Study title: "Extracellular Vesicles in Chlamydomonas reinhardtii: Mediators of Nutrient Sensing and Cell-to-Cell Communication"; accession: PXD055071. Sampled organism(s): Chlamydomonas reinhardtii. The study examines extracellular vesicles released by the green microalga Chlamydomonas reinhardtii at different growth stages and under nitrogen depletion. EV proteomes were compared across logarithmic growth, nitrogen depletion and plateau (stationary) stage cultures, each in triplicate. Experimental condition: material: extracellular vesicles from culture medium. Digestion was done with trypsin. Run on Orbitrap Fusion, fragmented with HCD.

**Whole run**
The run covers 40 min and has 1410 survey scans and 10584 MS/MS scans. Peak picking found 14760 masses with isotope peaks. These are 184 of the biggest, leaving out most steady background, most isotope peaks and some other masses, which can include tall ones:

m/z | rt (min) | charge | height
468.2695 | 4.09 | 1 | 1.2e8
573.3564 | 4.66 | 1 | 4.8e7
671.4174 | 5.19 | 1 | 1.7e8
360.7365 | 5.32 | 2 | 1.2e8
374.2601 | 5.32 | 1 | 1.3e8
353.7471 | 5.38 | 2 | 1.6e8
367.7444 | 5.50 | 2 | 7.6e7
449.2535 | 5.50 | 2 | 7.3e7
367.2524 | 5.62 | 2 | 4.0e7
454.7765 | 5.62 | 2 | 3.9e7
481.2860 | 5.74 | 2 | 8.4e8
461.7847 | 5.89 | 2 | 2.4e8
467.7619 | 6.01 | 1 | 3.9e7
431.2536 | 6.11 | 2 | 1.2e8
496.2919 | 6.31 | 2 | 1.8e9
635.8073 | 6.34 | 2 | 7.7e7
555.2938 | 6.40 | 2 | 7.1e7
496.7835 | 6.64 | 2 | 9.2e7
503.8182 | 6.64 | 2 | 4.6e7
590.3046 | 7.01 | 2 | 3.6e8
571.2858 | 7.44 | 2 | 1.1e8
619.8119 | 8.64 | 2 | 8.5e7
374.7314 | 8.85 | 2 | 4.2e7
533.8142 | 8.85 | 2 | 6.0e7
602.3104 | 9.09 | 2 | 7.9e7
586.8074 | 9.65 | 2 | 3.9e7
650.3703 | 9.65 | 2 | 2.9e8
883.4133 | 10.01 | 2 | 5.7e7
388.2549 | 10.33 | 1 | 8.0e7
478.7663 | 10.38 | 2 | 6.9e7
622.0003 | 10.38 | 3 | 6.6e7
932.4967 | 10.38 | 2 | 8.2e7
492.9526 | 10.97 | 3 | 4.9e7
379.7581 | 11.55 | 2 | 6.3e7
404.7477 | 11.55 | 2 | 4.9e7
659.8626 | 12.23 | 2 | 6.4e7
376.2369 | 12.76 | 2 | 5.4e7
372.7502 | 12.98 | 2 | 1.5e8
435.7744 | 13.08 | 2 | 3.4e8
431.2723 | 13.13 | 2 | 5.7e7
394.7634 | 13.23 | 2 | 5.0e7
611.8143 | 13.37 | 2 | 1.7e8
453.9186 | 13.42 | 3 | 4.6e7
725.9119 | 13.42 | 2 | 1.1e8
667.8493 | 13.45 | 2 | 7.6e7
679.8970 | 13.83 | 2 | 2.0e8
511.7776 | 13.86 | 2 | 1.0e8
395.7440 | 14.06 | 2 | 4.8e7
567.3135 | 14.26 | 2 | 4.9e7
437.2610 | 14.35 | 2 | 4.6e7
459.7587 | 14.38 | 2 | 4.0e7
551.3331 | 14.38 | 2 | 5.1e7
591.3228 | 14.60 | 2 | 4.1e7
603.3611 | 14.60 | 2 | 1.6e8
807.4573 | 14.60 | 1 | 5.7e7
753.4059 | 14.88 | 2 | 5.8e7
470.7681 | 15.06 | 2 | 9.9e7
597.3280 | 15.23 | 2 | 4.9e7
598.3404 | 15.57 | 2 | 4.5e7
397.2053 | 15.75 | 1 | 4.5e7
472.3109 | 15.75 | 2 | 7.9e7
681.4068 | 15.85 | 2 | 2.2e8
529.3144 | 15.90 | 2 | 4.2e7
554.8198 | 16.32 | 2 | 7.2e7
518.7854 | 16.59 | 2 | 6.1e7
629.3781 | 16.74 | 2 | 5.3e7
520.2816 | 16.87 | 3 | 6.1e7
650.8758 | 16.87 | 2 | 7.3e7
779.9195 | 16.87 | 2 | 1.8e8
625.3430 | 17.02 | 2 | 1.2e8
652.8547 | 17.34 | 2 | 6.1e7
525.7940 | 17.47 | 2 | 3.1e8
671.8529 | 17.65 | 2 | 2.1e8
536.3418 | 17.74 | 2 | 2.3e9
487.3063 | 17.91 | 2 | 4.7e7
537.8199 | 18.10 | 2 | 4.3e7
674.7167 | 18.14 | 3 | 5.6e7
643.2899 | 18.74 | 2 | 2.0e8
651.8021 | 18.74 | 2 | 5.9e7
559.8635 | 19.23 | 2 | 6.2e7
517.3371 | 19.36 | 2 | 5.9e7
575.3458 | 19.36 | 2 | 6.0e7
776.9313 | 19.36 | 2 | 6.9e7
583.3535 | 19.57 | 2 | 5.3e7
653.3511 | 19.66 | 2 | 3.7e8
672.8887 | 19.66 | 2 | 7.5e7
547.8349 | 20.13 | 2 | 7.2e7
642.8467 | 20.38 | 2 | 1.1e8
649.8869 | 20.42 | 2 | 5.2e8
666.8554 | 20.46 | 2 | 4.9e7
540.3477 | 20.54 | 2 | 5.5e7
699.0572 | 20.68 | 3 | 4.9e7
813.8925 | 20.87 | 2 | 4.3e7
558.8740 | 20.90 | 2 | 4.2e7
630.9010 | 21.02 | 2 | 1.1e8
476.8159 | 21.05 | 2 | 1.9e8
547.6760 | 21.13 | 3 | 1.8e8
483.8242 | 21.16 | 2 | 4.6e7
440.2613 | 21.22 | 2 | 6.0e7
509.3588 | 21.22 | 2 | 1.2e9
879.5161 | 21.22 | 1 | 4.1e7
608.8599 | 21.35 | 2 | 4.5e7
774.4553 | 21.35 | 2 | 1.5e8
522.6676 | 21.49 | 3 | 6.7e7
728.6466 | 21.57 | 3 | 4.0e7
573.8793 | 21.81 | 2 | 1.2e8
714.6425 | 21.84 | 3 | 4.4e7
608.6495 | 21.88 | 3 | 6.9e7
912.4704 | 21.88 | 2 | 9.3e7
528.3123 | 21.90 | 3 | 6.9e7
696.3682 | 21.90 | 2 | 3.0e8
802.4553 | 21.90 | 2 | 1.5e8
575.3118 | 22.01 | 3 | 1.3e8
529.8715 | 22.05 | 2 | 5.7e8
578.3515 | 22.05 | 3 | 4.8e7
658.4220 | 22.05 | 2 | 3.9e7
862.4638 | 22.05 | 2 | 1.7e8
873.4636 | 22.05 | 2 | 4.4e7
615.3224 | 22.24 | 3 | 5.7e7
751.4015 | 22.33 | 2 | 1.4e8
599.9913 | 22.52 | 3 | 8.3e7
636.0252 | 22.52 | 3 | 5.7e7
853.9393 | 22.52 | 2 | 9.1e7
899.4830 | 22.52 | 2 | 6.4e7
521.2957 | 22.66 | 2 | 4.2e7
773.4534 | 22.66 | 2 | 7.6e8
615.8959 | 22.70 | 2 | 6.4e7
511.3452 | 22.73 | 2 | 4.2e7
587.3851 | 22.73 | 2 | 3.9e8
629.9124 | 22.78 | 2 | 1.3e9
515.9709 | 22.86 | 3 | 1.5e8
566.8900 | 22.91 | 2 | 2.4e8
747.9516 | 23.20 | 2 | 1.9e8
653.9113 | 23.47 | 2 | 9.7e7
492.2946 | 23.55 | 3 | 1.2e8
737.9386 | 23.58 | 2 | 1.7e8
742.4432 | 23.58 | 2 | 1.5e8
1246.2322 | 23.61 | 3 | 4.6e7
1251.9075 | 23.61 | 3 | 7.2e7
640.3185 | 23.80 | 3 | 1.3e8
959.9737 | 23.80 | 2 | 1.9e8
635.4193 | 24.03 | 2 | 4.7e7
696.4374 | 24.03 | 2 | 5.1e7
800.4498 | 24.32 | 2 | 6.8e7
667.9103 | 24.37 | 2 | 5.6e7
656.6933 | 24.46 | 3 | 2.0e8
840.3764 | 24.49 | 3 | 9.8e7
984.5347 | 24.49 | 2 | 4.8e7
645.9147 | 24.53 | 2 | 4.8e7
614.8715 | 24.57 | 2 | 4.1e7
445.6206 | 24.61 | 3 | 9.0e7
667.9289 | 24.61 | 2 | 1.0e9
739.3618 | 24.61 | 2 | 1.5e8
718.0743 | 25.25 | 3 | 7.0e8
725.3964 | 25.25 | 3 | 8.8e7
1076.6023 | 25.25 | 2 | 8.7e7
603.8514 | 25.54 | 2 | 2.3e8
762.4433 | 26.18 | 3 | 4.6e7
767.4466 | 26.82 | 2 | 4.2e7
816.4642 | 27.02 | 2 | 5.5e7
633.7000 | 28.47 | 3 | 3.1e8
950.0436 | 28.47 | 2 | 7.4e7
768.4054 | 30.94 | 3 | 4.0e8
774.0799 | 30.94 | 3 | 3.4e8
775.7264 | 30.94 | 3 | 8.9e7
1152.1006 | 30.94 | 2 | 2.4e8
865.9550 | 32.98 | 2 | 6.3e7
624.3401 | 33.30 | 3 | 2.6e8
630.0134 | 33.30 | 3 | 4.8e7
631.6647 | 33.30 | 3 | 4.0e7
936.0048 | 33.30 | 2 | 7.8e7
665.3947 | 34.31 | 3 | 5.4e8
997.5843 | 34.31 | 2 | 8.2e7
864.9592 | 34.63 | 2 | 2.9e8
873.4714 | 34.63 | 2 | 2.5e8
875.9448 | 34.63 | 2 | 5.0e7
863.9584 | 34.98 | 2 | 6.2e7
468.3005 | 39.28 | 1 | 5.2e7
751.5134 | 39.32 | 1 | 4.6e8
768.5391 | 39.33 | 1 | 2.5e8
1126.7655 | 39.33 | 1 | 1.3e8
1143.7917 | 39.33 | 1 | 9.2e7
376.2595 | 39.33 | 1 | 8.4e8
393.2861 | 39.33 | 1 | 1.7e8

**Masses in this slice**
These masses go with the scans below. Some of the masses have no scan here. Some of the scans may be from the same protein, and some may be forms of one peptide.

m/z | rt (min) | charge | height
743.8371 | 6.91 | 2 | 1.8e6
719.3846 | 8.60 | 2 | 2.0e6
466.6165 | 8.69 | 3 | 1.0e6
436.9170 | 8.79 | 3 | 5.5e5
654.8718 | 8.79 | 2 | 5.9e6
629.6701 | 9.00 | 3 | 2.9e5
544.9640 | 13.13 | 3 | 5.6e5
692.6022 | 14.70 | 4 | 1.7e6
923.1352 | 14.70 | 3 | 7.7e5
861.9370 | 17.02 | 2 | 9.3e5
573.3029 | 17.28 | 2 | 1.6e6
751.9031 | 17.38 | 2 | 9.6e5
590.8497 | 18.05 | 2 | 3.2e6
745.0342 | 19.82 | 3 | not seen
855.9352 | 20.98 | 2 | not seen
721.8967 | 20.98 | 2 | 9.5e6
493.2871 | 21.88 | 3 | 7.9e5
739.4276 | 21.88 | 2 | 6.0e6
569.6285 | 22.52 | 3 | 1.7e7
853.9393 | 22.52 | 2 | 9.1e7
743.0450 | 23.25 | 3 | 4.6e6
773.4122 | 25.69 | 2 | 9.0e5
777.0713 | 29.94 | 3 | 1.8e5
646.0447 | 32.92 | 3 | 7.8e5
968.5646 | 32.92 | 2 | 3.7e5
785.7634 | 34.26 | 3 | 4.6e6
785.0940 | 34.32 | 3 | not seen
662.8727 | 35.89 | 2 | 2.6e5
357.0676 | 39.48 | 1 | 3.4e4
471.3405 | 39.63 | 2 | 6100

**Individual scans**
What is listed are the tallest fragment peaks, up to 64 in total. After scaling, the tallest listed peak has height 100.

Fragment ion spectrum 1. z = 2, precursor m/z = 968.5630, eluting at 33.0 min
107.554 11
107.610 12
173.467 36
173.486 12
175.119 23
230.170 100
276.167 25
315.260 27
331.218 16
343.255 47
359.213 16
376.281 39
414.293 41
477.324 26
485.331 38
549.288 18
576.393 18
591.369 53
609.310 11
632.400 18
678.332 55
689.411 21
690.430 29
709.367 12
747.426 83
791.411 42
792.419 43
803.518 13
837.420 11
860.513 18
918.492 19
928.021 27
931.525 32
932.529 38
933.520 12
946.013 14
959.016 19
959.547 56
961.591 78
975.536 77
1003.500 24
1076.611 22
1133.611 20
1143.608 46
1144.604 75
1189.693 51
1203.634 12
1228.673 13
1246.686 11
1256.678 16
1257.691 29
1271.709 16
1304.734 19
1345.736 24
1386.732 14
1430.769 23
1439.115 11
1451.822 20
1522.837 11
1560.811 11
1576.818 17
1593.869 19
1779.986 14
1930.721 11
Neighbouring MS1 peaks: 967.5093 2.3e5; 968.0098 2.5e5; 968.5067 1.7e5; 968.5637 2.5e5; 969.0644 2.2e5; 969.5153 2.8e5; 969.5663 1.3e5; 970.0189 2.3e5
Ion assignments: intact tag 230.170, b5 747.426, y7 961.591, b7 975.536, parent-18^2 959.547, y3 591.369, y9 1189.693, b1 343.255, b2 414.293, y1 376.281, b3 485.331, y4 690.430, a1 315.260, y2 477.324, y8 1076.611, y11 1451.822, b9 1133.611, y13 1593.869, y10 1304.734, b6 860.513, b4 632.400, b10-18 1228.673, y5 803.518, y12 1522.837, b10 1246.686
Candidate sequences: {"[TMT6plex]-IAAFDLDGTLVNTK[TMT6plex]": 0.99}
From: Crossover junction endonuclease MUS81-like HHH domain-containing protein (CHLRE_09g388726v5, A0A2K3DDZ0)

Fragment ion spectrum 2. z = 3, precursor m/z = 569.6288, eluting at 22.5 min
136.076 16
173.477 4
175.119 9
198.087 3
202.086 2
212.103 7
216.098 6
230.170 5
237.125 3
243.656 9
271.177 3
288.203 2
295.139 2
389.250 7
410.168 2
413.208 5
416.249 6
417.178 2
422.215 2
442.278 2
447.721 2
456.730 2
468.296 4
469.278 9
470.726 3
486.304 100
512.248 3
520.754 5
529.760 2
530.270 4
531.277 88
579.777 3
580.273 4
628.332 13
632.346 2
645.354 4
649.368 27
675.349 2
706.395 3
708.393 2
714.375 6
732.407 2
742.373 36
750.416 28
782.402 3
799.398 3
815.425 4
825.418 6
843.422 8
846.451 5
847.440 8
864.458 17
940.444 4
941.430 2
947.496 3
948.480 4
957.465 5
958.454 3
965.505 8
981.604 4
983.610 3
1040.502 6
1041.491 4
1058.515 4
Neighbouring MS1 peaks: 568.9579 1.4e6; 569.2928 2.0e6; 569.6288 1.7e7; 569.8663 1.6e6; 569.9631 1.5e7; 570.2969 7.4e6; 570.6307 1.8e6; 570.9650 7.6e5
Ion assignments: y4 486.304, b2 531.277, b4 742.373, y6 750.416, y5 649.368, y7 864.458, imm. Y 136.076, b3 628.332, y1 175.119, y4^2 243.656, y4-17 469.278, y8 965.505, b5 843.422, y7-17 847.440, y3 389.250, int(PN) 212.103, int(NT) 216.098, b7-18 1040.502, a4 714.375, b1 416.249, b5-18 825.418, b6 957.465, intact tag 230.170, y7-18 846.451, y8-17 948.480, b7-17 1041.491, b7 1058.515, y4-18 468.296, b6-17 940.444, a5 815.425, int(NT-18) 198.087, y8-18 947.496, y2-17 271.177, y2 288.203, y5-17 632.346, y6-18 732.407
Candidate sequences: {"[TMT6plex]-WDPNTNTYPTLR": 0.99}
From: Pherophorin domain-containing protein (CHLRE_17g710300v5, A0A2K3CPL3)

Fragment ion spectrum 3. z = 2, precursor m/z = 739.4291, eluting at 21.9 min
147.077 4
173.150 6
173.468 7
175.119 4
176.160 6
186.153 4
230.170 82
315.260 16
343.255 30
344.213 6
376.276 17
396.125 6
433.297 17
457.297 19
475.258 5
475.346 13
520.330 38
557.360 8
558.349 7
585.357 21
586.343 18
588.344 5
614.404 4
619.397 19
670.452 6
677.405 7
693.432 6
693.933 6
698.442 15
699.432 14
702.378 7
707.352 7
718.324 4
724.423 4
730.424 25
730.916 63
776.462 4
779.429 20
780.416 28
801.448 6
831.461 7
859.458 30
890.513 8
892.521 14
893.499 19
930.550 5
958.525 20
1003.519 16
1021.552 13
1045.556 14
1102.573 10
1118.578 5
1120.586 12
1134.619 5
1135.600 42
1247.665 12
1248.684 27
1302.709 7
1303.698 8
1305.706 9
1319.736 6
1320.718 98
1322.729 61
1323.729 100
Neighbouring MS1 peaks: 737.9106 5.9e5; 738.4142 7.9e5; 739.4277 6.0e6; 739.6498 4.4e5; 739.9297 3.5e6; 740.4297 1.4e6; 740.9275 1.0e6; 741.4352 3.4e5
Ion assignments: intact tag 230.170, parent-17^2 730.916, parent-18^2 730.424, y1 376.276, b7 1003.519, y2 475.346, b8 1102.573, y6 890.513, b4 702.378, y4 677.405, b1 344.213, b5 801.448, b3 588.344, b2 475.258, y8 1134.619, y5 776.462
Candidate sequences: {"[TMT6plex]-NMLNVSDVK[TMT6plex]": 0.99}
From: Eukaryotic translation initiation factor 3 subunit B (CHLRE_03g190100v5, A8IRV6)

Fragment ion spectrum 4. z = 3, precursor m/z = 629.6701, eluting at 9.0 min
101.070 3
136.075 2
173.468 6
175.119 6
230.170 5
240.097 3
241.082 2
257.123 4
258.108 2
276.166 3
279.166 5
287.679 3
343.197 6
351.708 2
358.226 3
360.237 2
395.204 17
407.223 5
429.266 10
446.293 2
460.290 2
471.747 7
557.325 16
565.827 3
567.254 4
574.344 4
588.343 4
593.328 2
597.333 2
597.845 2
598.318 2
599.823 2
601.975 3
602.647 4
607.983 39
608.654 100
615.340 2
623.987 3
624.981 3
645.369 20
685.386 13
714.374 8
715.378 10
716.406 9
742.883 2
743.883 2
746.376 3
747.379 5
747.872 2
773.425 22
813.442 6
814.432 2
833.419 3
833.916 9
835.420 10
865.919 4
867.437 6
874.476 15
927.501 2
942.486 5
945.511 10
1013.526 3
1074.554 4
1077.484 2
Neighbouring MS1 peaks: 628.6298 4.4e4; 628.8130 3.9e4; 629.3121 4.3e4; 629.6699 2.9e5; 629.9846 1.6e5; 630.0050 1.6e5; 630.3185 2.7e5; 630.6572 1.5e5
Ion assignments: y9 773.425, y7 645.369, b3 557.325, y10 874.476, b4 685.386, y11 945.511, b2 429.266, y8 716.406, b5 813.442, y1 175.119, b6 942.486, intact tag 230.170, y6 588.343, y12 1074.554, int(AGGA) 257.123, b1 358.226, b7 1013.526, imm. Q 101.070, parent-17^3 623.987, y2 276.166, y11-18 927.501, y4 460.290
Candidate sequences: {"[TMT6plex]-QAQQQEATGAGGAAITR": 0.99}
From: 1-phosphatidylinositol 4-kinase (CHLRE_05g245550v5, A0A2K3DS70)

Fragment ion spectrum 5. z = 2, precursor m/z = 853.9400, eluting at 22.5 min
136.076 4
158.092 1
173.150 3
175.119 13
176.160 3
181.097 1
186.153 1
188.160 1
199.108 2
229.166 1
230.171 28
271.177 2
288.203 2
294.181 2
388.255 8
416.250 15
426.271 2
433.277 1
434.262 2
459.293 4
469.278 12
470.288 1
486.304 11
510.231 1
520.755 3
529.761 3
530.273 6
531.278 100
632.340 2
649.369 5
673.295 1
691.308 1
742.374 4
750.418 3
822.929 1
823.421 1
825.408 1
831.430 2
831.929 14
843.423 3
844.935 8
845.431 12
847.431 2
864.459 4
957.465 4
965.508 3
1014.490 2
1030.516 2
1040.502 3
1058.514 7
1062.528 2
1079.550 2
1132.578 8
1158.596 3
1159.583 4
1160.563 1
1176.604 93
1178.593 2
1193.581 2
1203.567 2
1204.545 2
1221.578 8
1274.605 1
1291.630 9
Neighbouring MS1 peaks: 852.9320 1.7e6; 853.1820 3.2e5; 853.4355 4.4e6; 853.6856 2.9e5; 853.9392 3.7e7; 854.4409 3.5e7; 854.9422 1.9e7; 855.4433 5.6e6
Same neutral mass as scan 2, at another charge and at about the same time. The peaks in common include scan 2's b7, y1, y2, y4, y5, y6, y7 and y8.
Ion assignments: b2 531.278, y10 1176.604, intact tag 230.171, b1 416.250, y1 175.119, y4-17 469.278, parent-17^2 845.431, y4 486.304, y11 1291.630, a1 388.255, parent-18^2 844.935, b8 1221.578, b7 1058.514, y5 649.369, b4 742.374, b6 957.465, y10-17 1159.583, imm. Y 136.076, y7 864.459, b5 843.423, y6 750.418, y8 965.508, y10-18 1158.596, b7-18 1040.502, a8 1193.581, y2-17 271.177, y5-17 632.340, y9 1079.550, y2 288.203, a7 1030.516, b8-18 1203.567, y7-17 847.431, b8-17 1204.545, y9-17 1062.528, int(PT) 199.108, y1-17 158.092, int(PNTNTY) 691.308, int(PT-18) 181.097, y11-17 1274.605, b5-18 825.408
Candidate sequences: {"[TMT6plex]-WDPNTNTYPTLR": 0.99}
From: Pherophorin domain-containing protein (CHLRE_17g710300v5, A0A2K3CPL3)

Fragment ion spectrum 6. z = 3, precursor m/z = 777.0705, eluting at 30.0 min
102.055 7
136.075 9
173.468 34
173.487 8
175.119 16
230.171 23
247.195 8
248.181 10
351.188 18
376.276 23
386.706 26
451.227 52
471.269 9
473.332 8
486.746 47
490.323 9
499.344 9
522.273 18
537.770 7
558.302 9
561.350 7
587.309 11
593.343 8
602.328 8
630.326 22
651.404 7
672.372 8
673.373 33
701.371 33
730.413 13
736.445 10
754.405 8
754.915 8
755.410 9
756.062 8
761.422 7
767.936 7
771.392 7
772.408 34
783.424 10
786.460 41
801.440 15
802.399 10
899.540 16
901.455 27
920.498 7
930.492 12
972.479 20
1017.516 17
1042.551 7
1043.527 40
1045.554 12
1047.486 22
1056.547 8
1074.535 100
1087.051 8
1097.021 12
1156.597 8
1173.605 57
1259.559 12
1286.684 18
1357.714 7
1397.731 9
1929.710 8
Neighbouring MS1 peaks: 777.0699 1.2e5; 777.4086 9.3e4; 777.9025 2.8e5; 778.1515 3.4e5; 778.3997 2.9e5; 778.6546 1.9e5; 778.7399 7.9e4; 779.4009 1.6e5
Ion assignments: y10 1074.535, y11 1173.605, b9 1043.527, b6 772.408, b5 701.371, a5 673.373, b7 901.455, intact tag 230.171, b4 630.326, b8 972.479, y12 1286.684, y9 1017.516, y1 175.119, y7 801.440, y6 730.413, y8 930.492, y11^2 587.309, imm. Y 136.075, b10 1156.597, y5 593.343, b6-18 754.405, parent-17^3 771.392, y10^2 537.770, y13 1357.714, imm. E 102.055
Candidate sequences: {"[TMT6plex]-EAAEAAEAALVGSEAHALAYR": 0.99}
From: 1-phosphatidylinositol 4-kinase (CHLRE_05g245550v5, A0A2K3DS70)

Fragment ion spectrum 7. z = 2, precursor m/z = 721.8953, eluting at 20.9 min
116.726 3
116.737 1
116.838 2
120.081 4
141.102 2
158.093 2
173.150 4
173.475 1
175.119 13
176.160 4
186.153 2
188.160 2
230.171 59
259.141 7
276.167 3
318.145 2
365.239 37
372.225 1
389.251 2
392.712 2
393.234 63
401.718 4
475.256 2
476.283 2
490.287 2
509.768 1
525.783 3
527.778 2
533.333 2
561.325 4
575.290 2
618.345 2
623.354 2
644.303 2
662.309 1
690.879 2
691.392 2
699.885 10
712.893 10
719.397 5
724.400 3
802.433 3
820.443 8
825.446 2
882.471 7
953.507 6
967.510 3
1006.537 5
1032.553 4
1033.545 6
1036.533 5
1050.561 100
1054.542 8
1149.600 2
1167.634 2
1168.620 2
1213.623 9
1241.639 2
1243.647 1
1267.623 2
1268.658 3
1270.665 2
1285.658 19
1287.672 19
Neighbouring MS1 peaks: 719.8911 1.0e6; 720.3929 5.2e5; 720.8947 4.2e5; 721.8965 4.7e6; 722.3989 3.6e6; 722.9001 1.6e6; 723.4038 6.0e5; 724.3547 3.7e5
Ion assignments: y10 1050.561, b1 393.234, intact tag 230.171, a1 365.239, y1 175.119, parent-18^2 712.893, b8 1054.542, b6 820.443, y8 882.471, y2-17 259.141, y9 953.507, b5 719.397, b8-18 1036.533, y10-18 1032.553, imm. F 120.081, b3 561.325, y6 724.400, b7 967.510, b6-18 802.433, y10^2 525.783, y2 276.167, b9 1167.634, b4 618.345, b2 490.287, y1-17 158.093, y5 623.354, y7 825.446, y3 389.251, y4 476.283, a3 533.333, y3-17 372.225
Candidate sequences: {"[TMT6plex]-YPAGTTFSITR": 0.99}
From: G8 domain-containing protein (CHLRE_06g279700v5, A0A2K3DPJ3)

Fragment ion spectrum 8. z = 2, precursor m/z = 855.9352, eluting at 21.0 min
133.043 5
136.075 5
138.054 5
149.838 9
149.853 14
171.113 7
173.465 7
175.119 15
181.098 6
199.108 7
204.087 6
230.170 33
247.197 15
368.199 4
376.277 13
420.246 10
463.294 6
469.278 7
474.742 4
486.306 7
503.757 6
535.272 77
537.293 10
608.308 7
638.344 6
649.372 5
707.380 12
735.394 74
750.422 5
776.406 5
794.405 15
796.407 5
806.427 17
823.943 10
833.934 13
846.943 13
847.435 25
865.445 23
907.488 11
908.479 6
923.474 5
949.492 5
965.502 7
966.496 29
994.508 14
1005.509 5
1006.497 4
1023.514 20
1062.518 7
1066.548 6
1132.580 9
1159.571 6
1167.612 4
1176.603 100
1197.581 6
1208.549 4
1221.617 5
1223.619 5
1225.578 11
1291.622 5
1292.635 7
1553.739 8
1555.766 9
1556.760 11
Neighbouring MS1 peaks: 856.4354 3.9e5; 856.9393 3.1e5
Relative to scan 5, this peptide measures about 3.99 Da heavier. Shared peaks include scan 5's y1, y4, y5, y6, y8, y10 and y11. Moved by the same mass: scan 5's b1 to 420.246, b2 to 535.272, b7 to 1062.518, b8 to 1225.578.
Ion assignments: y10 1176.603, b2 535.272, intact tag 230.170, parent-17^2 847.435, y1 175.119, parent-18^2 846.943, b8 1225.578, b1 420.246, y4 486.306, b7 1062.518, y4-17 469.278, y11+i 1292.635, y8 965.502, y10-17 1159.571, a8 1197.581, imm. Y 136.075, y5 649.372, y11 1291.622, y6 750.422, y8-17^2 474.742, b8-17 1208.549
Candidate sequences: {"[TMT6plex]-W[Trp->Kynurenin]DPNTNTYPTLR": 0.90}
From: Pherophorin domain-containing protein (CHLRE_17g710300v5, A0A2K3CPL3)

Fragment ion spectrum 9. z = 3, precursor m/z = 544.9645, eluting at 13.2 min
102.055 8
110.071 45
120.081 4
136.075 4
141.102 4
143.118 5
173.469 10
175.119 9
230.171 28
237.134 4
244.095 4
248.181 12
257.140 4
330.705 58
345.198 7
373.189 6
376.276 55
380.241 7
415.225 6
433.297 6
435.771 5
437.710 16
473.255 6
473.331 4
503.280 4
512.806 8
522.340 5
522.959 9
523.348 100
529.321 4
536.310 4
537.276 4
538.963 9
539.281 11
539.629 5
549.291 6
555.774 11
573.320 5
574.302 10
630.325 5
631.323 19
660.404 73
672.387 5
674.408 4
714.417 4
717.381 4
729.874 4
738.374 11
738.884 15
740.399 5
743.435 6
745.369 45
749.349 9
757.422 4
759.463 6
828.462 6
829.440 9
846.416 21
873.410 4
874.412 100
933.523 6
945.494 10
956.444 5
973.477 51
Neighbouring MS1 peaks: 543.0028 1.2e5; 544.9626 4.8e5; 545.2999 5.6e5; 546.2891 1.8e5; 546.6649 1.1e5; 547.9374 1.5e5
Ion assignments: y2 523.348, b6 874.412, y3 660.404, y3^2 330.705, y1 376.276, b7 973.477, imm. H 110.071, b5 745.369, intact tag 230.171, a6 846.416, b4 631.323, b8^2 555.774, parent-17^3 539.281, b3 574.302, parent-18^3 538.963, imm. E 102.055, y4^2 380.241, b1 345.198, y4 759.463, b2 473.255, b7-17 956.444, int(NE) 244.095, imm. F 120.081, int(VH) 237.134
Candidate sequences: {"[TMT6plex]-DQTGNEVHFK[TMT6plex]": 0.99}
From: Small ubiquitin-related modifier (CHLRE_16g675637v5, A8J3A8)

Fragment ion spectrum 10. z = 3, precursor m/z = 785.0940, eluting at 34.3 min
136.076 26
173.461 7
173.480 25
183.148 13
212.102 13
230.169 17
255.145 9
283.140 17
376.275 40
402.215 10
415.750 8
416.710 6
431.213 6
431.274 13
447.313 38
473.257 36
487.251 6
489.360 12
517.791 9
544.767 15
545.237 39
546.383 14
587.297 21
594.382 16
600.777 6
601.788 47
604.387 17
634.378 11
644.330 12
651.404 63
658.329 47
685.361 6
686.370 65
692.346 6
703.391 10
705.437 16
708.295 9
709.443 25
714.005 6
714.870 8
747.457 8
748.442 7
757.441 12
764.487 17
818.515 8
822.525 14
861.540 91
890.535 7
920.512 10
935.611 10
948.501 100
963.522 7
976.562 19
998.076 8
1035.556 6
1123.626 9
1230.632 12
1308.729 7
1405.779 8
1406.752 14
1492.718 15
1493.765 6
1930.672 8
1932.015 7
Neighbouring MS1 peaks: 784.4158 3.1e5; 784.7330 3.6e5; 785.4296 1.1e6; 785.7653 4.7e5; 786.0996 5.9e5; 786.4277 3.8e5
Ion assignments: b8 948.501, y6 861.540, b6 686.370, y4 651.404, y1 376.275, int(PGGAFD) 545.237, y2 447.313, b3 473.257, imm. Y 136.076, b5 587.297, y7 976.562, y5 764.487, int(PGGA) 283.140, intact tag 230.169, y3 594.382, b14 1492.718, y6^2 431.274, int(PGG) 212.102, b12 1230.632, y4-17 634.378, b2 402.215, y12^2 703.391, y8 1123.626, y12 1405.779, y5-17 747.457, y11 1308.729
Candidate sequences: {"[TMT6plex]-GDAGGVVYPGGAFDPLGFAK[TMT6plex]": 0.99}
From: Chlorophyll a-b binding protein, chloroplastic (Lhca1, Q05093)

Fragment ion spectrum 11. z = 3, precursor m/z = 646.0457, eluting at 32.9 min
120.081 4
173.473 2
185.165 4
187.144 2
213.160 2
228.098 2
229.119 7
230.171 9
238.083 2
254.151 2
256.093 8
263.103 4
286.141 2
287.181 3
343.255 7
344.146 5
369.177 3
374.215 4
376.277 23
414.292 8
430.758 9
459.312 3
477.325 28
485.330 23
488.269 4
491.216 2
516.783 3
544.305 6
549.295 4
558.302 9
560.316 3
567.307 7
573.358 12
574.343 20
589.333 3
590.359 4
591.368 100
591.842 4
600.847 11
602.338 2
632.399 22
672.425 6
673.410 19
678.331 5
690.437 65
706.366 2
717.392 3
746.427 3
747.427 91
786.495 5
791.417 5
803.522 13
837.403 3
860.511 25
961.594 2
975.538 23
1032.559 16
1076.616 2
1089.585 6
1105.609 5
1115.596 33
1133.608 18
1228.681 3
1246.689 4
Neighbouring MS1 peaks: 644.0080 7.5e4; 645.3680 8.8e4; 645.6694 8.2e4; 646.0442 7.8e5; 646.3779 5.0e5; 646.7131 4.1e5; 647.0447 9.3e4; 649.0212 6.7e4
The same neutral mass as scan 1, in a different charge state and at about the same time. The peaks in common include that scan's b10, y1, y2, y3, y4, y5, y7 and y8.
Ion assignments: y3 591.368, b5 747.427, y4 690.437, b9-18 1115.596, y2 477.325, b6 860.511, b3 485.330, y1 376.277, b7 975.538, b4 632.399, y3-17 574.343, y4-17 673.410, b9 1133.608, b8 1032.559, y5 803.522, y3-18 573.358, intact tag 230.171, b2 414.292, int(DL) 229.119, b1 343.255, y4-18 672.425, int(DLD) 344.146, y5-17 786.495, a9 1105.609, int(FD) 263.103, int(LV-28) 185.165, imm. F 120.081, b10 1246.689, y11-18^2 717.392, y2-18 459.312, y3-18^2 287.181, b10-18 1228.681, y7 961.594, int(LDG) 286.141, int(LV) 213.160, int(FDLD) 491.216, y8 1076.616
Candidate sequences: {"[TMT6plex]-IAAFDLDGTLVNTK[TMT6plex]": 0.99}
From: Crossover junction endonuclease MUS81-like HHH domain-containing protein (CHLRE_09g388726v5, A0A2K3DDZ0)

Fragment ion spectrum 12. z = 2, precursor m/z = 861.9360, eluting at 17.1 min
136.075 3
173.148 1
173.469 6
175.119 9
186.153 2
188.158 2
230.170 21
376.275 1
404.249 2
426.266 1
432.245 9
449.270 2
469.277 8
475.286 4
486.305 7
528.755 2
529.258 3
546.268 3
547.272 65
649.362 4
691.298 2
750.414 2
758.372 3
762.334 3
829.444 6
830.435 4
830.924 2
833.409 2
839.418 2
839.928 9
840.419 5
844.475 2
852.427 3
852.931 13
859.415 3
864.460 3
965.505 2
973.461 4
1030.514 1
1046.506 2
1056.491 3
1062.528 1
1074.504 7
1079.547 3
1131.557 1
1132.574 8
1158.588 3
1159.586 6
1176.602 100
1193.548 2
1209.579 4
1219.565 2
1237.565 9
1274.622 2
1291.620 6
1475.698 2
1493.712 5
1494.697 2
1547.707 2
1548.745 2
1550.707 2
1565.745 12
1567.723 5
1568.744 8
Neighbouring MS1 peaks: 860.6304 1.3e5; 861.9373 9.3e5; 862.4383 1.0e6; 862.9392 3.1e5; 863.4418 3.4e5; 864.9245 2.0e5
Against scan 5, the neutral mass is about 15.99 Da heavier. The peaks in common include that scan's y4, y5, y6, y7, y8, y9, y10 and y11. Shifted by that mass: that scan's b1 to 432.245, b2 to 547.272, b4 to 758.372, b5 to 859.415, b6 to 973.461.
Ion assignments: y10 1176.602, b2 547.272, intact tag 230.170, parent-18^2 852.931, b8 1237.565, b1 432.245, y1 175.119, y4-17 469.277, b7 1074.504, y4 486.305, y11 1291.620, y10-17 1159.586, y5 649.362, a8 1209.579, b6 973.461, b2-18 529.258, y7 864.460, imm. Y 136.075, y9 1079.547, b5 859.415, b4 758.372, y10-18 1158.588, b7-18 1056.491, y8 965.505, y6 750.414, b8-18 1219.565, b11 1548.745, a1 404.249, a7 1046.506, y9-17 1062.528
Candidate sequences: {"[TMT6plex]-W[Oxidation]DPNTNTYPTLR": 0.90}
From: Pherophorin domain-containing protein (CHLRE_17g710300v5, A0A2K3CPL3)

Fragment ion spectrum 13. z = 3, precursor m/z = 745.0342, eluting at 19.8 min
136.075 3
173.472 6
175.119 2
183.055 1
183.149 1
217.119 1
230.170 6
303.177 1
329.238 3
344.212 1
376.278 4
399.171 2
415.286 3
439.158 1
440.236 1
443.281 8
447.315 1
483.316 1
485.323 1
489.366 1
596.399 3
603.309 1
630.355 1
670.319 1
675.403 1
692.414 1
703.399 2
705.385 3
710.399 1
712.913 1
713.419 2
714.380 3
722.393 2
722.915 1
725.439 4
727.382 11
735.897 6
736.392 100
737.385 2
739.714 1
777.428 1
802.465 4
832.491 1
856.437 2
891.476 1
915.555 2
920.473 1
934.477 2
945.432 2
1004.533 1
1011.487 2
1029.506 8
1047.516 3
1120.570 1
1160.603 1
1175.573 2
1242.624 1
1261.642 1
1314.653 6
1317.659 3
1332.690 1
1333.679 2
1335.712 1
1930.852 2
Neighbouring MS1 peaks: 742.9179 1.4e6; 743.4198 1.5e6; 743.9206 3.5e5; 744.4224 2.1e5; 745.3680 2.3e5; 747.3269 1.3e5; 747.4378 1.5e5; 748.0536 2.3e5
Ion assignments: intact tag 230.170, b5 725.439, b1 329.238, imm. Y 136.075, b4 596.399, y7 945.432, y1 175.119, b9 1175.573, y3 440.236, b3 483.316, y4 603.309, y2 303.177
Candidate sequences: {"[TMT6plex]-VPGIEYDN[Deamidated]GLNNNYHQR": 0.80}
From: Peptidase M11 gametolysin domain-containing protein (CHLRE_06g278165v5, A0A2K3DP12), if the peptide is right

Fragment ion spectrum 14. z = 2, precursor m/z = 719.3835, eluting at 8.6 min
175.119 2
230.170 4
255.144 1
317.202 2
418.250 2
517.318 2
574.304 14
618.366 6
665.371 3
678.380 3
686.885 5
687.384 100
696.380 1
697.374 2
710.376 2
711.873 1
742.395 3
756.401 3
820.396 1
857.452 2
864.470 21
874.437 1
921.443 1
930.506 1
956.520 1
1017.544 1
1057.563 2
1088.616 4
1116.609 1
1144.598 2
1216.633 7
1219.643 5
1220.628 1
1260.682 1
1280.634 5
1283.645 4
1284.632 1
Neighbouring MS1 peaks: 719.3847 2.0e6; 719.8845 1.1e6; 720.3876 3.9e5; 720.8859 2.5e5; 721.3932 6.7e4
Ion assignments: parent-64^2 687.384, b4 618.366, intact tag 230.170, a9 1088.616, y7-64 756.401, y1 175.119, y10-64 1057.563, b3 517.318, parent-18^2 710.376, y8-64 857.452, b2 418.250, b1 317.202, b8 1017.544, y7 820.396, b9 1116.609, b7 930.506, y9-64 956.520, y8 921.443
Candidate sequences: {"[TMT6plex]-STVTPSQSVM[Oxidation]R": 0.90}

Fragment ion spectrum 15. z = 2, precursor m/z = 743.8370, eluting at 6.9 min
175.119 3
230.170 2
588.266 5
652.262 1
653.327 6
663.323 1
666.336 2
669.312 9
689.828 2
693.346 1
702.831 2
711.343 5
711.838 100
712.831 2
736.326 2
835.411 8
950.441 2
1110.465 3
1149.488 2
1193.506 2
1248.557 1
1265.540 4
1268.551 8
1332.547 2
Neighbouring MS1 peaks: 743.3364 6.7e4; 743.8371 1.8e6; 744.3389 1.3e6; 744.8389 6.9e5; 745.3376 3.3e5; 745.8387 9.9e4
Ion assignments: parent-64^2 711.838, y8 835.411, b3-64 588.266, y1 175.119, y10 1110.465, intact tag 230.170, y9 950.441, b9-64 1149.488, b10-64 1248.557, y6 663.323, b3 652.262
Candidate sequences: {"[TMT6plex]-M[Oxidation]C[Carbamidomethyl]DATGTC[Carbamidomethyl]AVR": 0.90}
From: Peptidase M11 gametolysin domain-containing protein (CHLRE_06g278165v5, A0A2K3DP12)

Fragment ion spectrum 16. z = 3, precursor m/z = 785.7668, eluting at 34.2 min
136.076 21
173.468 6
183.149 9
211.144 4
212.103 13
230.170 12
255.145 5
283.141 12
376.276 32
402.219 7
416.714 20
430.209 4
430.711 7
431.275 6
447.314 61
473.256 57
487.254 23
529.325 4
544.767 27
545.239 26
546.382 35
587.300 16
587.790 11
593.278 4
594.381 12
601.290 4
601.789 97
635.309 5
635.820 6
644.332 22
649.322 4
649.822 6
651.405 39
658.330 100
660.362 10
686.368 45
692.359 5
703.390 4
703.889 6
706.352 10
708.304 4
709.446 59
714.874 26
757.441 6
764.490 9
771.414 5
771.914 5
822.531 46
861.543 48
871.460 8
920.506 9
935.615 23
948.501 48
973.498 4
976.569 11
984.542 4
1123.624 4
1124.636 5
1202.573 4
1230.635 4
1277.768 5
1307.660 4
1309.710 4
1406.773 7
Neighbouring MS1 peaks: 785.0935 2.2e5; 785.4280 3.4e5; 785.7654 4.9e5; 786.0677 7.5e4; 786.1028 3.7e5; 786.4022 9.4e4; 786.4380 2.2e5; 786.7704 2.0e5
Ion assignments: y2 447.314, b3 473.256, y6 861.543, b8 948.501, b6 686.368, y4 651.405, y1 376.276, int(PGGAFD) 545.239, imm. Y 136.076, b5 587.300, int(PGG) 212.103, int(PGGA) 283.141, intact tag 230.170, y3 594.381, y7 976.569, y5 764.490, a8 920.506, b2 402.219, y12^2+i 703.889, y6^2 431.275, b12 1230.635, y12^2 703.390, int(PGGAF) 430.209
Candidate sequences: {"[TMT6plex]-GDAGGVVYPGGAFDPLGFAK[TMT6plex] selected as M+2": 0.90}
From: Chlorophyll a-b binding protein, chloroplastic (Lhca1, Q05093)

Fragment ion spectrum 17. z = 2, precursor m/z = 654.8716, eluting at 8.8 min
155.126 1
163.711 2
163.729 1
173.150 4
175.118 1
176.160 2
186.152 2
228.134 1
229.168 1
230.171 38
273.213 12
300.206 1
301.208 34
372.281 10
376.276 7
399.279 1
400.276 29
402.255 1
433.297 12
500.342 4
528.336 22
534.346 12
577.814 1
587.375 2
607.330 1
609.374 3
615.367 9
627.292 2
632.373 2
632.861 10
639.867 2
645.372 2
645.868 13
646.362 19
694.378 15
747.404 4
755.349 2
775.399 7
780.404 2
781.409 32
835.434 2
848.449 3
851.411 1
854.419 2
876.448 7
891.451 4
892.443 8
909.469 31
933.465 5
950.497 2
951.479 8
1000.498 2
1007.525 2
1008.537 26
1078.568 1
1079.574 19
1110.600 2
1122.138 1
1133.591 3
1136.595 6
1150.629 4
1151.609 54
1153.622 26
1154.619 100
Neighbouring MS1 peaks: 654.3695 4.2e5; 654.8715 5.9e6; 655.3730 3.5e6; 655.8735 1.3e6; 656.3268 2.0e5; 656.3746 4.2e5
Ion assignments: intact tag 230.171, b1 301.208, y5 781.409, y6 909.469, b2 400.276, y7 1008.537, b3 528.336, parent-17^2 646.362, y4 694.378, parent-18^2 645.868, y3 534.346, y2 433.297, a1 273.213, a2 372.281, b4 615.367, y6-17 892.443, b5 775.399, b6 876.448, y1 376.276, b7 933.465, a5 747.404, a3 500.342, y6-18 891.451, a6 848.449, a4 587.375, int(VQ) 228.134
Candidate sequences: {"[TMT6plex]-AVQSC[Carbamidomethyl]TGK[TMT6plex]": 0.99}
From: Pherophorin domain-containing protein (CHLRE_17g710300v5, A0A2K3CPL3)

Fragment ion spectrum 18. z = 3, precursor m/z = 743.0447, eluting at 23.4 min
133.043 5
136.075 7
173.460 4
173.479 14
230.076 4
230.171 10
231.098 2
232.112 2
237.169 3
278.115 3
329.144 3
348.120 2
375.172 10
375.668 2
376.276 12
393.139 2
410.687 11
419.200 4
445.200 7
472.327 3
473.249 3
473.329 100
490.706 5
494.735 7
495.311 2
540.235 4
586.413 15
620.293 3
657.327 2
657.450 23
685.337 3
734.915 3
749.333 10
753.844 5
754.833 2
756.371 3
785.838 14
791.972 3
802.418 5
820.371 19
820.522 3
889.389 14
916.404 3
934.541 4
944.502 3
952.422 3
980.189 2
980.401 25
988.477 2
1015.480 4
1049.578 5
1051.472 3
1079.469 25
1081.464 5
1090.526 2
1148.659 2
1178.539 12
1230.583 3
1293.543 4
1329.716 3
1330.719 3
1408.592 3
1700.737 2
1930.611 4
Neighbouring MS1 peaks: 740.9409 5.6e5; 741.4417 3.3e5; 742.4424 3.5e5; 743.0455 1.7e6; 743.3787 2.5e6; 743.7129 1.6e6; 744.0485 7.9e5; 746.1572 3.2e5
Ion assignments: y2 473.329, b7 1079.469, b6 980.401, y4 657.450, b5 820.371, y3 586.413, y1 376.276, b8 1178.539, intact tag 230.171, b4 749.333, imm. Y 136.075, y7 1049.578, imm. C(cam) 133.043, int(DN) 230.076, b3 620.293, b6-64 916.404, y5 820.522, int(NY) 278.115, b5-64 756.371, b4-64 685.337, a7 1051.472, y2^2 237.169, int(QEA) 329.144, y8 1148.659, int(DNY) 393.139
Candidate sequences: {"[TMT6plex]-DM[Oxidation]QEAC[Carbamidomethyl]VVDNYALPK[TMT6plex]": 0.99}
From: 40S ribosomal protein S26 (CHLRE_16g682300v5, A0A2K3CV04)

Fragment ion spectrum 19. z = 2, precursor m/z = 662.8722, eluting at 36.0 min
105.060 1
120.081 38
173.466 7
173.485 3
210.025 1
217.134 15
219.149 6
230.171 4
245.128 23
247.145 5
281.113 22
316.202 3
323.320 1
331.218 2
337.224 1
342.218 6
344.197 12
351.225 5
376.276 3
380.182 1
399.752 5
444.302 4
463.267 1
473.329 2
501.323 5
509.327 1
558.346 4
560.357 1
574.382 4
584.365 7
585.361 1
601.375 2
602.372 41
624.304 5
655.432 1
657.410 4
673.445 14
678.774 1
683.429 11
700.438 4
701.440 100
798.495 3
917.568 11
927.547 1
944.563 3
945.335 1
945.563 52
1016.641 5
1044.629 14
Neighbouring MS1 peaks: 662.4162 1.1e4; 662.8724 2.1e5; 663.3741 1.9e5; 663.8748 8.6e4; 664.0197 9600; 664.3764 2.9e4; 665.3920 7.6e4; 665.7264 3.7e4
Ion assignments: b5 701.440, b7 945.563, b4 602.372, imm. F 120.081, int(PF) 245.128, y2 281.113, int(PF-28) 217.134, b8 1044.629, a5 673.445, int(VPF) 344.197, a7 917.568, b5-18 683.429, b4-18 584.365, int(FV-28) 219.149, b3 501.323, int(FV) 247.145, a8 1016.641, y5 624.304, intact tag 230.171, b2 444.302, b6 798.495, b1 331.218, a3 473.329, y3 380.182, b7-18 927.547
Candidate sequences: {"[TMT6plex]-TLGTVPFVFD": 0.99}
From: Pherophorin domain-containing protein (CHLRE_17g710300v5, A0A2K3CPL3)

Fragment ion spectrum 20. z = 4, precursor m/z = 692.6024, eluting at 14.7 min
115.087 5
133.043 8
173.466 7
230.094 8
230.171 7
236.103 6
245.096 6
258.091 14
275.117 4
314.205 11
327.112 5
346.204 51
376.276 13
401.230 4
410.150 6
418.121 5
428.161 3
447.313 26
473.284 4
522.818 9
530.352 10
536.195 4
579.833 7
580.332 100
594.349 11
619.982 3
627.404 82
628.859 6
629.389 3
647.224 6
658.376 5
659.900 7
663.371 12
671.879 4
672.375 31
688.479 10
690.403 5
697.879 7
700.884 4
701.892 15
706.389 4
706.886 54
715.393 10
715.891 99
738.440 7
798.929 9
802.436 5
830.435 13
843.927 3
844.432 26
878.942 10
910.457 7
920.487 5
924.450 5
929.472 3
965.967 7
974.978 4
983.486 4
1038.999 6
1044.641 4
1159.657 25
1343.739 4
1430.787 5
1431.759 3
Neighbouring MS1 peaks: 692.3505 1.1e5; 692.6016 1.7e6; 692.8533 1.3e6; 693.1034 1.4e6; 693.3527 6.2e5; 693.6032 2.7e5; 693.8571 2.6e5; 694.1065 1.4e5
Ion assignments: b6^2 580.332, b9^2 715.891, y4-64 627.404, b9-18^2 706.886, y4^2 346.204, b8^2 672.375, b11^2 844.432, y2 447.313, b6 1159.657, int(PC[Carbamidomethyl]) 258.091, y1 376.276, b8-18^2 663.371, y3 594.349, y4-64^2 314.205, y3-64 530.352, b2 688.479, b5^2 522.818, int(PC[Carbamidomethyl]-28) 230.094, imm. C(cam) 133.043, intact tag 230.171, b13-18^2 965.967, b14^2 1038.999, b7^2 628.859, int(PM[Oxidation]) 245.096, b12^2 924.450, y5-17 802.436, int(PC[Carbamidomethyl]C[Carbamidomethyl]) 418.121, b13^2 974.978, b8 1343.739, b4^2 473.284
Candidate sequences: {"[TMT6plex]-TK[TMT6plex]PC[Carbamidomethyl]VDPSSPC[Carbamidomethyl]C[Carbamidomethyl]TQPM[Oxidation]AK[TMT6plex]": 0.99}
From: Pherophorin domain-containing protein (CHLRE_17g710300v5, A0A2K3CPL3)

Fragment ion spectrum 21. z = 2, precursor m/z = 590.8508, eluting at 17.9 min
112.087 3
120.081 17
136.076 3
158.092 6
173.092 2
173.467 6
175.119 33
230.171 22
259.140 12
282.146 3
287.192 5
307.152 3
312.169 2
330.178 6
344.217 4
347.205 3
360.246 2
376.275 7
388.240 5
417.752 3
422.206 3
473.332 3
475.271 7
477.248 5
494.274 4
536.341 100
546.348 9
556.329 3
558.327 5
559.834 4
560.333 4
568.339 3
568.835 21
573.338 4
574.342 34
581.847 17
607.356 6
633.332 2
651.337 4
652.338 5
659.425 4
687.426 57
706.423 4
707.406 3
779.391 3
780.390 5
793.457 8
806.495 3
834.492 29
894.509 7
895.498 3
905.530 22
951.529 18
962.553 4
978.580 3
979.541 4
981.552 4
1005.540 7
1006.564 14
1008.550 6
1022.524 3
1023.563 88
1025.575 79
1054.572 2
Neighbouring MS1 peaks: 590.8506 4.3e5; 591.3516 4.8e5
Ion assignments: b5 687.426, b4 574.342, y1 175.119, b6 834.492, b7 905.530, intact tag 230.171, imm. F 120.081, parent-18^2 581.847, y2-17 259.140, a4 546.348, y7 793.457, y8 894.509, b3 475.271, y1-17 158.092, y3-17 330.178, y5 607.356, b1 287.192, b2 388.240, y4-17 477.248, y4 494.274, a5 659.425, y6 706.423, a6 806.495, imm. R-17 112.087, y3 347.205, b4-18 556.329, a2 360.246
Candidate sequences: {"[TMT6plex]-GTSVIFATR": 0.99}
From: G8 domain-containing protein (CHLRE_06g279700v5, A0A2K3DPJ3)

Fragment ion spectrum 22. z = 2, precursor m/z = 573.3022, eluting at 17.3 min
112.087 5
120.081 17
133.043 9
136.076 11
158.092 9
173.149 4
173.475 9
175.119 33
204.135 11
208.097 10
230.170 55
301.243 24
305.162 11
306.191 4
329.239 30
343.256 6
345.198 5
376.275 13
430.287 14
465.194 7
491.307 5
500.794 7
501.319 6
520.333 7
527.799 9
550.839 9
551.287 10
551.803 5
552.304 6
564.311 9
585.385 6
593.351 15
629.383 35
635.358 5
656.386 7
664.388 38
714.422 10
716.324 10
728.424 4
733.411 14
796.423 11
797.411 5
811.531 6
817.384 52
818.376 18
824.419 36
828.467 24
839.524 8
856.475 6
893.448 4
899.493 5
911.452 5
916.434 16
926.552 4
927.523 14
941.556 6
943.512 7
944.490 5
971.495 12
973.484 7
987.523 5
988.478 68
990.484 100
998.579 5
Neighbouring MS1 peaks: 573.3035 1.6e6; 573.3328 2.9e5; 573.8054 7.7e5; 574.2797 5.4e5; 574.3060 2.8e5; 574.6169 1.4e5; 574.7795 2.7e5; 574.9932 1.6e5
Ion assignments: intact tag 230.170, b4 664.388, b5 824.419, y1 175.119, b1 329.239, a1 301.243, imm. F 120.081, b3 593.351, b2 430.287, b6 971.495, a5 796.423, y2-17 305.162, imm. Y 136.076, y5 716.324, y1-17 158.092, imm. C(cam) 133.043, y3-17 465.194, imm. R-17 112.087
Candidate sequences: {"[TMT6plex]-VTYAC[Carbamidomethyl]FR": 0.99}
From: EF-hand domain-containing protein (CHLRE_03g202600v5, A0A2K3DZA1)

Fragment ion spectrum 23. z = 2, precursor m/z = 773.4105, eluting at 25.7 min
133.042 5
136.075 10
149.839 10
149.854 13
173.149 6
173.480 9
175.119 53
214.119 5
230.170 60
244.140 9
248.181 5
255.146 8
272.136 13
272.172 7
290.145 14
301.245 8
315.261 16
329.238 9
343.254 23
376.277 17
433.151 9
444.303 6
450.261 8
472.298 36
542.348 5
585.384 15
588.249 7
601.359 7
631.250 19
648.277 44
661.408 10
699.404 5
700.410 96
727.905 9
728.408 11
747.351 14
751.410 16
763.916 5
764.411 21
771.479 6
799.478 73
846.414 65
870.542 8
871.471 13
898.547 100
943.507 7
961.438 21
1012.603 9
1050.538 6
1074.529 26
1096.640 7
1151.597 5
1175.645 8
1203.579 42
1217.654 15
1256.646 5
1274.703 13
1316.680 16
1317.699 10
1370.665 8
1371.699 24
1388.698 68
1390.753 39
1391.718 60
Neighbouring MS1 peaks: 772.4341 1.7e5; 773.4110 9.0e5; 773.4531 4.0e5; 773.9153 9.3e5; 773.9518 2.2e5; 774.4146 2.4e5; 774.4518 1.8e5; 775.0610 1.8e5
Ion assignments: b6 898.547, b4 700.410, b5 799.478, y7 846.414, intact tag 230.170, y1 175.119, y5 648.277, y10 1203.579, b2 472.298, y9 1074.529, b10 1371.699, b1 343.254, parent-18^2 764.411, y8 961.438, y5-17 631.250, a1 315.261, b3 585.384, y6 747.351, y2 290.145, y2-18 272.136, y3-17 433.151, b8 1096.640, a2 444.303, a5 771.479, imm. C(cam) 133.042
Candidate sequences: {"[TMT6plex]-LELDVVPTC[Carbamidomethyl]N[Deamidated]R": 0.99}
From: Pherophorin domain-containing protein (CHLRE_17g710300v5, A0A2K3CPL3)

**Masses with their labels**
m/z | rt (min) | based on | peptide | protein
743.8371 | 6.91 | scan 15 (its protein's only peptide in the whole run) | [TMT6plex]-M[Oxidation]C[Carbamidomethyl]DATGTC[Carbamidomethyl]AVR | Peptidase M11 gametolysin domain-containing protein (A0A2K3DP12) (rests on one peptide)
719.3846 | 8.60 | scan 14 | [TMT6plex]-STVTPSQSVM[Oxidation]R | -
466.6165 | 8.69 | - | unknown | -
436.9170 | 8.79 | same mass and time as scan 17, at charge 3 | [TMT6plex]-AVQSC[Carbamidomethyl]TGK[TMT6plex] | Pherophorin domain-containing protein (A0A2K3CPL3)
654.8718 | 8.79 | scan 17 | [TMT6plex]-AVQSC[Carbamidomethyl]TGK[TMT6plex] | Pherophorin domain-containing protein (A0A2K3CPL3)
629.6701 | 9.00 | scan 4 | [TMT6plex]-QAQQQEATGAGGAAITR | 1-phosphatidylinositol 4-kinase (A0A2K3DS70)
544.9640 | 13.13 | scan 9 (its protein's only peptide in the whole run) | [TMT6plex]-DQTGNEVHFK[TMT6plex] | Small ubiquitin-related modifier (A8J3A8) (rests on one peptide)
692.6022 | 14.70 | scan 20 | [TMT6plex]-TK[TMT6plex]PC[Carbamidomethyl]VDPSSPC[Carbamidomethyl]C[Carbamidomethyl]TQPM[Oxidation]AK[TMT6plex] | Pherophorin domain-containing protein (A0A2K3CPL3)
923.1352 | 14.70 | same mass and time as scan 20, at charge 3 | [TMT6plex]-TK[TMT6plex]PC[Carbamidomethyl]VDPSSPC[Carbamidomethyl]C[Carbamidomethyl]TQPM[Oxidation]AK[TMT6plex] | Pherophorin domain-containing protein (A0A2K3CPL3)
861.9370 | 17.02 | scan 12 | [TMT6plex]-W[Oxidation]DPNTNTYPTLR | Pherophorin domain-containing protein (A0A2K3CPL3)
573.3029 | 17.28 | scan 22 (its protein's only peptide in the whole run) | [TMT6plex]-VTYAC[Carbamidomethyl]FR | EF-hand domain-containing protein (A0A2K3DZA1) (rests on one peptide)
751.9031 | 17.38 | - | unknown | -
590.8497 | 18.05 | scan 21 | [TMT6plex]-GTSVIFATR | G8 domain-containing protein (A0A2K3DPJ3)
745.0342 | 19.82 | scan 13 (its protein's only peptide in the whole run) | [TMT6plex]-VPGIEYDN[Deamidated]GLNNNYHQR (uncertain) | Peptidase M11 gametolysin domain-containing protein (A0A2K3DP12), if the peptide is right (rests on one peptide)
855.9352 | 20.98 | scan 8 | [TMT6plex]-W[Trp->Kynurenin]DPNTNTYPTLR | Pherophorin domain-containing protein (A0A2K3CPL3)
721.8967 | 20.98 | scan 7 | [TMT6plex]-YPAGTTFSITR | G8 domain-containing protein (A0A2K3DPJ3)
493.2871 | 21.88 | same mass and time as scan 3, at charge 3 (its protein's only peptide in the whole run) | [TMT6plex]-NMLNVSDVK[TMT6plex] | Eukaryotic translation initiation factor 3 subunit B (A8IRV6) (rests on one peptide)
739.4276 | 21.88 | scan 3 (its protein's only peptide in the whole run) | [TMT6plex]-NMLNVSDVK[TMT6plex] | Eukaryotic translation initiation factor 3 subunit B (A8IRV6) (rests on one peptide)
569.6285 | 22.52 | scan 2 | [TMT6plex]-WDPNTNTYPTLR | Pherophorin domain-containing protein (A0A2K3CPL3)
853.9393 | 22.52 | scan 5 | [TMT6plex]-WDPNTNTYPTLR | Pherophorin domain-containing protein (A0A2K3CPL3)
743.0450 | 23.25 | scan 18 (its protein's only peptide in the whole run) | [TMT6plex]-DM[Oxidation]QEAC[Carbamidomethyl]VVDNYALPK[TMT6plex] | 40S ribosomal protein S26 (A0A2K3CV04) (rests on one peptide)
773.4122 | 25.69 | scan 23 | [TMT6plex]-LELDVVPTC[Carbamidomethyl]N[Deamidated]R | Pherophorin domain-containing protein (A0A2K3CPL3)
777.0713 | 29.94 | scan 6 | [TMT6plex]-EAAEAAEAALVGSEAHALAYR | 1-phosphatidylinositol 4-kinase (A0A2K3DS70)
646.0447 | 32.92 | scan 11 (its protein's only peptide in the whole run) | [TMT6plex]-IAAFDLDGTLVNTK[TMT6plex] | Crossover junction endonuclease MUS81-like HHH domain-containing protein (A0A2K3DDZ0) (rests on one peptide)
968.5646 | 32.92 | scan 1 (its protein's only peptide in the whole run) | [TMT6plex]-IAAFDLDGTLVNTK[TMT6plex] | Crossover junction endonuclease MUS81-like HHH domain-containing protein (A0A2K3DDZ0) (rests on one peptide)
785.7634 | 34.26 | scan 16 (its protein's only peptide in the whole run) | [TMT6plex]-GDAGGVVYPGGAFDPLGFAK[TMT6plex] selected as M+2 | Lhca1 (rests on one peptide)
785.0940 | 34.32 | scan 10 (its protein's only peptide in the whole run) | [TMT6plex]-GDAGGVVYPGGAFDPLGFAK[TMT6plex] | Lhca1 (rests on one peptide)
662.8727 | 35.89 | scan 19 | [TMT6plex]-TLGTVPFVFD | Pherophorin domain-containing protein (A0A2K3CPL3)
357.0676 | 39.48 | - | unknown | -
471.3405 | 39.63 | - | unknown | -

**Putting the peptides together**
- Scans 2, 5, 8, 12, 17, 19, 20 and 23: 5 peptides of Pherophorin domain-containing protein (CHLRE_17g710300v5, A0A2K3CPL3). These scans cover residues 113-123, 351-370, 615-624 and 644-661 of its 763 residues.
- Scans 4 and 6: 2 peptides of 1-phosphatidylinositol 4-kinase (CHLRE_05g245550v5, A0A2K3DS70). These scans cover residues 323-339 and 1408-1428 of its 2328 residues.
- Scans 7 and 21: 2 peptides of G8 domain-containing protein (CHLRE_06g279700v5, A0A2K3DPJ3). These scans cover residues 743-762 of its 3831 residues.